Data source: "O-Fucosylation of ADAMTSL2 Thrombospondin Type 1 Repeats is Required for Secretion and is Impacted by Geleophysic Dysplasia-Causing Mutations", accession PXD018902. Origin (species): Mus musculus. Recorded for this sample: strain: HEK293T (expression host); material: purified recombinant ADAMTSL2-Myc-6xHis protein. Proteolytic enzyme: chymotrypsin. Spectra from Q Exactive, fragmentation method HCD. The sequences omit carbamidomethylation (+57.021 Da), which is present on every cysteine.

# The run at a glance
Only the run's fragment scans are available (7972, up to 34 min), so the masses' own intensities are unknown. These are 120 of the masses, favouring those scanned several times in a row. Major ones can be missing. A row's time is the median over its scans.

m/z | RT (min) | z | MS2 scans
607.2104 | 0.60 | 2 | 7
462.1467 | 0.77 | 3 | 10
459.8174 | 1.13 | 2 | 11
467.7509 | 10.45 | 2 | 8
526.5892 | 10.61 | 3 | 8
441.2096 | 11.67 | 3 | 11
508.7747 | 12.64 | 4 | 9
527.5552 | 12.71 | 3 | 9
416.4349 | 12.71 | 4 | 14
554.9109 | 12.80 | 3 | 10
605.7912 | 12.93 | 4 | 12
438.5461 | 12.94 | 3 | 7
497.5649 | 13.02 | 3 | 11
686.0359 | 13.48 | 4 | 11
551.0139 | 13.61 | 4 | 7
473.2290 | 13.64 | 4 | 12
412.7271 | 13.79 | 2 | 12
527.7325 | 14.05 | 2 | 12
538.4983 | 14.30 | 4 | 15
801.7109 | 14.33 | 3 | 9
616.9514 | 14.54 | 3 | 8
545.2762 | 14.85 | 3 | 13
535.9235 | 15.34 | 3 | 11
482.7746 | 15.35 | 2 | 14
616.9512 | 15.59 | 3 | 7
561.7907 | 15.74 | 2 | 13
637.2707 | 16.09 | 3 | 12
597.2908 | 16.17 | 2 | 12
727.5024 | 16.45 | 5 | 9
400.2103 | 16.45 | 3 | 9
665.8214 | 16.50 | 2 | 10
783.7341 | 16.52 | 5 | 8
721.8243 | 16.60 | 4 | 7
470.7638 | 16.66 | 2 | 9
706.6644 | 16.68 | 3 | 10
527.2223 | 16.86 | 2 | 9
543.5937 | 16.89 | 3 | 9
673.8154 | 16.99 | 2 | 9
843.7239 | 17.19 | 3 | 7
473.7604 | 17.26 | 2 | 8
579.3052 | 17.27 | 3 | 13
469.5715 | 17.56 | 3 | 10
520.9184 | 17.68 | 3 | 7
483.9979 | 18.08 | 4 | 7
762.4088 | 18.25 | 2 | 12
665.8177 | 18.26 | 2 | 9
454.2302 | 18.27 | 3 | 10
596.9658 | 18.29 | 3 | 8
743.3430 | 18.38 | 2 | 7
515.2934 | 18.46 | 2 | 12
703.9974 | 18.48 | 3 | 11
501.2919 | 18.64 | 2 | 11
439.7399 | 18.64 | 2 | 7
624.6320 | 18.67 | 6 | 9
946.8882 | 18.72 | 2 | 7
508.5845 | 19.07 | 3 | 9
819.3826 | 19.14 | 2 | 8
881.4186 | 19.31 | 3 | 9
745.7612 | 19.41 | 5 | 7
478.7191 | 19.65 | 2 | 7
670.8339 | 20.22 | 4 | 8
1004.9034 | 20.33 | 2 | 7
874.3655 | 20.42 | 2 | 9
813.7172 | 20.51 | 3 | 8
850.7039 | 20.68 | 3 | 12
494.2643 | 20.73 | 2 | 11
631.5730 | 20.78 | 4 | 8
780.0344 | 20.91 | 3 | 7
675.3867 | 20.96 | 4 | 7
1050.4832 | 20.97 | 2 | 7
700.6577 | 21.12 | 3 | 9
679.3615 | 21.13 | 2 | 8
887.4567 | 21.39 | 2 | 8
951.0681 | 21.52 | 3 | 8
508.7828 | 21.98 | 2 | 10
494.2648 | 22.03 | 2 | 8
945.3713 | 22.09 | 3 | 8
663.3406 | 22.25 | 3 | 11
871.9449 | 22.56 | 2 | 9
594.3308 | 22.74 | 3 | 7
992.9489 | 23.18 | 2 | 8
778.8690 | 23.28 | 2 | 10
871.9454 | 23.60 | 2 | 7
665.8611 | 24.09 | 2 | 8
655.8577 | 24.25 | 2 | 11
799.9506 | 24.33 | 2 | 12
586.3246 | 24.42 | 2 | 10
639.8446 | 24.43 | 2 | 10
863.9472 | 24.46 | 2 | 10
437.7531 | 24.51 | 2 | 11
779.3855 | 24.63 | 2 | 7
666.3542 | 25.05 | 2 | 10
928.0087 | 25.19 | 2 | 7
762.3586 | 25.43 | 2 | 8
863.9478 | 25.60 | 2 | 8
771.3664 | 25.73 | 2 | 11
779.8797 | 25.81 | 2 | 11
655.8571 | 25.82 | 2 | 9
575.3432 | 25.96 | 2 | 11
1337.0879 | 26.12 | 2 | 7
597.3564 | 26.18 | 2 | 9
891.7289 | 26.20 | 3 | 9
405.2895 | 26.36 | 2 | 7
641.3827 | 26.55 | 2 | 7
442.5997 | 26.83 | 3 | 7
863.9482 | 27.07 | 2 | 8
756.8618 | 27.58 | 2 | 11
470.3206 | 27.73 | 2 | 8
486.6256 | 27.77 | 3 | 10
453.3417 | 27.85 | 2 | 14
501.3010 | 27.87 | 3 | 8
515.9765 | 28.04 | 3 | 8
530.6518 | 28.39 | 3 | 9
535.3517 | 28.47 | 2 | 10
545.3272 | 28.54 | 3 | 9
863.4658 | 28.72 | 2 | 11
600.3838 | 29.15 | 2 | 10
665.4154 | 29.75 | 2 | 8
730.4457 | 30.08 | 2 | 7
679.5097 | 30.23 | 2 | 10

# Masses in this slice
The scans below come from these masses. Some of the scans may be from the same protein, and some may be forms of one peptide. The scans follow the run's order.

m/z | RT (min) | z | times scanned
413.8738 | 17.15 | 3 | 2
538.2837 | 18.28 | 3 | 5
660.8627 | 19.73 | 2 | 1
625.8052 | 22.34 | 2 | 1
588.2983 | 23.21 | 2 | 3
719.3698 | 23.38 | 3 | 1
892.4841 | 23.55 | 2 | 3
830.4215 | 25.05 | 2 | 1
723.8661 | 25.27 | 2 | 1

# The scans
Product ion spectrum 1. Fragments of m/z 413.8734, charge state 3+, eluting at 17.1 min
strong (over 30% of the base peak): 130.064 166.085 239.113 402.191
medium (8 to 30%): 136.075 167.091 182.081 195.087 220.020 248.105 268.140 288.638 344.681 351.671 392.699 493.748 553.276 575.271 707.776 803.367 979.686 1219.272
Peak annotations:
ion	m/z
y1	166.085
b2	239.113
b7++	344.681
y7-H2O++	392.699
b8++	402.191
b6	575.271
b8	803.367
First choice: THAGAHLDLSAF
Certainty: very likely, 90%

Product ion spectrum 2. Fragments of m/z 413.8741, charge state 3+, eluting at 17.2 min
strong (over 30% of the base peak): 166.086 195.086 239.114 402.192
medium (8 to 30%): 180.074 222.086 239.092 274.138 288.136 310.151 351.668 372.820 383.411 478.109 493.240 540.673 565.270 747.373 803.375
Same precursor as scan 1 and at about the same time. Shared peaks include scan 1's b2, b8, b8++ and y1.
Peak annotations:
ion	m/z
y1	166.086
b2	239.114
b6++	288.136
b3	310.151
b8++	402.192
b10-H2O++	493.240
b8	803.375
First choice: THAGAHLDLSAF
Certainty: very likely, 90%

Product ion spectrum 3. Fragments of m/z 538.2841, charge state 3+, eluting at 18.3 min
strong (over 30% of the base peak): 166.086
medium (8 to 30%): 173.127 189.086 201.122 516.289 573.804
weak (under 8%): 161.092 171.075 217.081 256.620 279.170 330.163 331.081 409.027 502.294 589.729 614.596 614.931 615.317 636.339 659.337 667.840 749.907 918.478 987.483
Peak annotations:
ion	m/z
a2	161.092
y1	166.086
b2-H2O	171.075
SL-CO internal	173.127
b2	189.086
SL internal	201.122
ES internal	217.081
y2	279.170
SLE internal	330.163
b5	502.294
b10++	516.289
b11++	573.804
b12-H2O++	615.317
b13-NH3++	659.337
b13++	667.840
b9	918.478
First choice: STKGKSLESLDTSLF
Certainty: near certain, 99%

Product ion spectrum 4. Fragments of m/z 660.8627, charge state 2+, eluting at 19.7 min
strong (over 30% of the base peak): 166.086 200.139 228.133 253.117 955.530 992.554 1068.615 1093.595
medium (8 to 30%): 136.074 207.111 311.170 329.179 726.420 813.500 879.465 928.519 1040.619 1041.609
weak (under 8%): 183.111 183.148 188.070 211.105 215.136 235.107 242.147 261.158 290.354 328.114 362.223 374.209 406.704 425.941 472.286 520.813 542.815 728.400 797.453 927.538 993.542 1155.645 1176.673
Peak annotations:
ion	m/z
y1	166.086
a2	200.139
b2-NH3	211.105
LT internal	215.136
b2	228.133
y2-H2O	235.107
LQ internal	242.147
y2	253.117
b3-H2O	311.170
b3	329.179
b6	726.420
b7	797.453
y8	879.465
a9	927.538
b9	955.530
y9	992.554
a10	1040.619
b10	1068.615
y10	1093.595
b11	1155.645
First choice: NLTLQRATGISF
Certainty: near certain, 99%

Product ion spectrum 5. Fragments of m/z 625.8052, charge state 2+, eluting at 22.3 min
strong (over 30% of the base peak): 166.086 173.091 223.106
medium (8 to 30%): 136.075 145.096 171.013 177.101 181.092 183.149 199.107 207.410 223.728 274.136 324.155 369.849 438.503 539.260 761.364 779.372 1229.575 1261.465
Peak annotations:
ion	m/z
a2	145.096
y1	166.086
b2	173.091
TP internal	199.107
y2	223.106
b3	274.136
y3	324.155
y8-H2O	761.364
y8	779.372
First choice: TATPTPLGGMTGF
Certainty: near certain, 99%

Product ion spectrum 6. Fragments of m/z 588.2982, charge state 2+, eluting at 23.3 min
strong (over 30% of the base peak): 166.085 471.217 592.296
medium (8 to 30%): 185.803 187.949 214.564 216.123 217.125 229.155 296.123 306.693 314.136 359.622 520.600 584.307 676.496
Peak annotations:
ion	m/z
y1	166.085
PES-H2O internal	296.123
PES internal	314.136
b4	471.217
b5	584.307
y5	592.296
First choice: LNENLPESIF
Certainty: likely, 80%
Could also be: another sequence or form [long shot, 20%]

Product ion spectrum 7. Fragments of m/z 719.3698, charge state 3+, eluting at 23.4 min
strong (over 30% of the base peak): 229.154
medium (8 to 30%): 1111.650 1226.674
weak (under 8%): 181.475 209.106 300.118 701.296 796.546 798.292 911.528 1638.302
Peak annotations:
ion	m/z
y2	229.154
DPS internal	300.118
PSDCLQ internal	701.296
b8	911.528
b10	1111.650
b11	1226.674
First choice: VDNTVRIISLDPSDCLQPL as its M+1 isotope
Certainty: toss-up, 60%
Could also be: another sequence or form [toss-up, 40%]

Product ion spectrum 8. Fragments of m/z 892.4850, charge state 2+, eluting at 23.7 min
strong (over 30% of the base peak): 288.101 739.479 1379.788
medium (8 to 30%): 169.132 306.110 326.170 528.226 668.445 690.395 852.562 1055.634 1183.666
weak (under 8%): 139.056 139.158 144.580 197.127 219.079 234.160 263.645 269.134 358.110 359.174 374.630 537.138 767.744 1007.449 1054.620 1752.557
Peak annotations:
ion	m/z
VP-CO internal	169.132
VP internal	197.127
b2	219.079
b3-H2O	288.101
b3	306.110
PVE internal	326.170
PVESD internal	528.226
y6	668.445
y13++	690.395
y7	739.479
y8	852.562
y10	1054.620
y11	1183.666
y13	1379.788
First choice: SMSVPVESDIAPVARLL
Certainty: near certain, 99%

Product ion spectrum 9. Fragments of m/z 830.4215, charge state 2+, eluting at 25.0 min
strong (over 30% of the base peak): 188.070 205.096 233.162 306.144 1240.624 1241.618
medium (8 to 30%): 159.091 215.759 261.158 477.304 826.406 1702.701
Peak annotations:
ion	m/z
imm(W)	159.091
y1	205.096
a2	233.162
b2	261.158
y2	306.144
b7	826.406
b11	1240.624
b11 isotope	1241.618
First choice: IFIDEAHITEALTW as its M+1 isotope
Certainty: very likely, 90%

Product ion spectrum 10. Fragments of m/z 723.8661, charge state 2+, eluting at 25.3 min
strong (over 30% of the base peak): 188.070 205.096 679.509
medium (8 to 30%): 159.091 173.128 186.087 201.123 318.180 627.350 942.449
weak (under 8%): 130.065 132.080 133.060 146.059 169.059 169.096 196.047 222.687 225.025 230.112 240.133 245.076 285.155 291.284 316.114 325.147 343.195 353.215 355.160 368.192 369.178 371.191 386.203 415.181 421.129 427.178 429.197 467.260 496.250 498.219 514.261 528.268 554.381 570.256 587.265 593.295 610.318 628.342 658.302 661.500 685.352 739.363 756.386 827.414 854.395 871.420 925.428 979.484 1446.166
Peak annotations:
ion	m/z
imm(W)	159.091
b2-NH3	169.059
VT-CO internal	173.128
b2	186.087
VT internal	201.123
y1	205.096
TQ internal	230.112
ED internal	245.076
b3	285.155
EDA internal	316.114
y2	318.180
TQI internal	343.195
b4-H2O	368.192
b4-NH3	369.178
QIE internal	371.191
b4	386.203
EDAV internal	415.181
IEDA internal	429.197
b5-H2O	496.250
b5	514.261
b6-NH3	610.318
b6	627.350
b7-NH3	739.363
b7	756.386
b8-NH3	854.395
b8	871.420
b9-NH3	925.428
b9	942.449
First choice: ANVTQIEDAVSLW as its M+1 isotope
Certainty: near certain, 99%

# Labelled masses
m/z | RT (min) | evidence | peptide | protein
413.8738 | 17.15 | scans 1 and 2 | THAGAHLDLSAF | Sf3a3
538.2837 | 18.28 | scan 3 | STKGKSLESLDTSLF | Sf3a3
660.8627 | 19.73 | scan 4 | NLTLQRATGISF | Sf3b3
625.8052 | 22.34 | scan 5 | TATPTPLGGMTGF | Sf3b1
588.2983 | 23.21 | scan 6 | LNENLPESIF (uncertain) | Sf3b3, if the peptide is right
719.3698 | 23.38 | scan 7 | VDNTVRIISLDPSDCLQPL as its M+1 isotope (uncertain) | Sf3b3, if the peptide is right
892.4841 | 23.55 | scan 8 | SMSVPVESDIAPVARLL | A2M of Bos taurus, a contaminant
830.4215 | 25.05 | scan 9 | IFIDEAHITEALTW as its M+1 isotope | A2M of Bos taurus, a contaminant
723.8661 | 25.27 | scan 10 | ANVTQIEDAVSLW as its M+1 isotope | Sf3a3

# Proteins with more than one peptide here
- Scans 1, 2, 3 and 10: 3 peptides of Splicing factor 3A subunit 3 (Sf3a3, Q9D554). These scans cover residues 238-249, 287-301 and 447-459 of its 501 residues.
- Scans 8 and 9: 2 peptides of Alpha-2-macroglobulin (A2M, Q7SIH1, Bos taurus), a common contaminant. These scans cover residues 525-541 and 1093-1106 of its 1510 residues.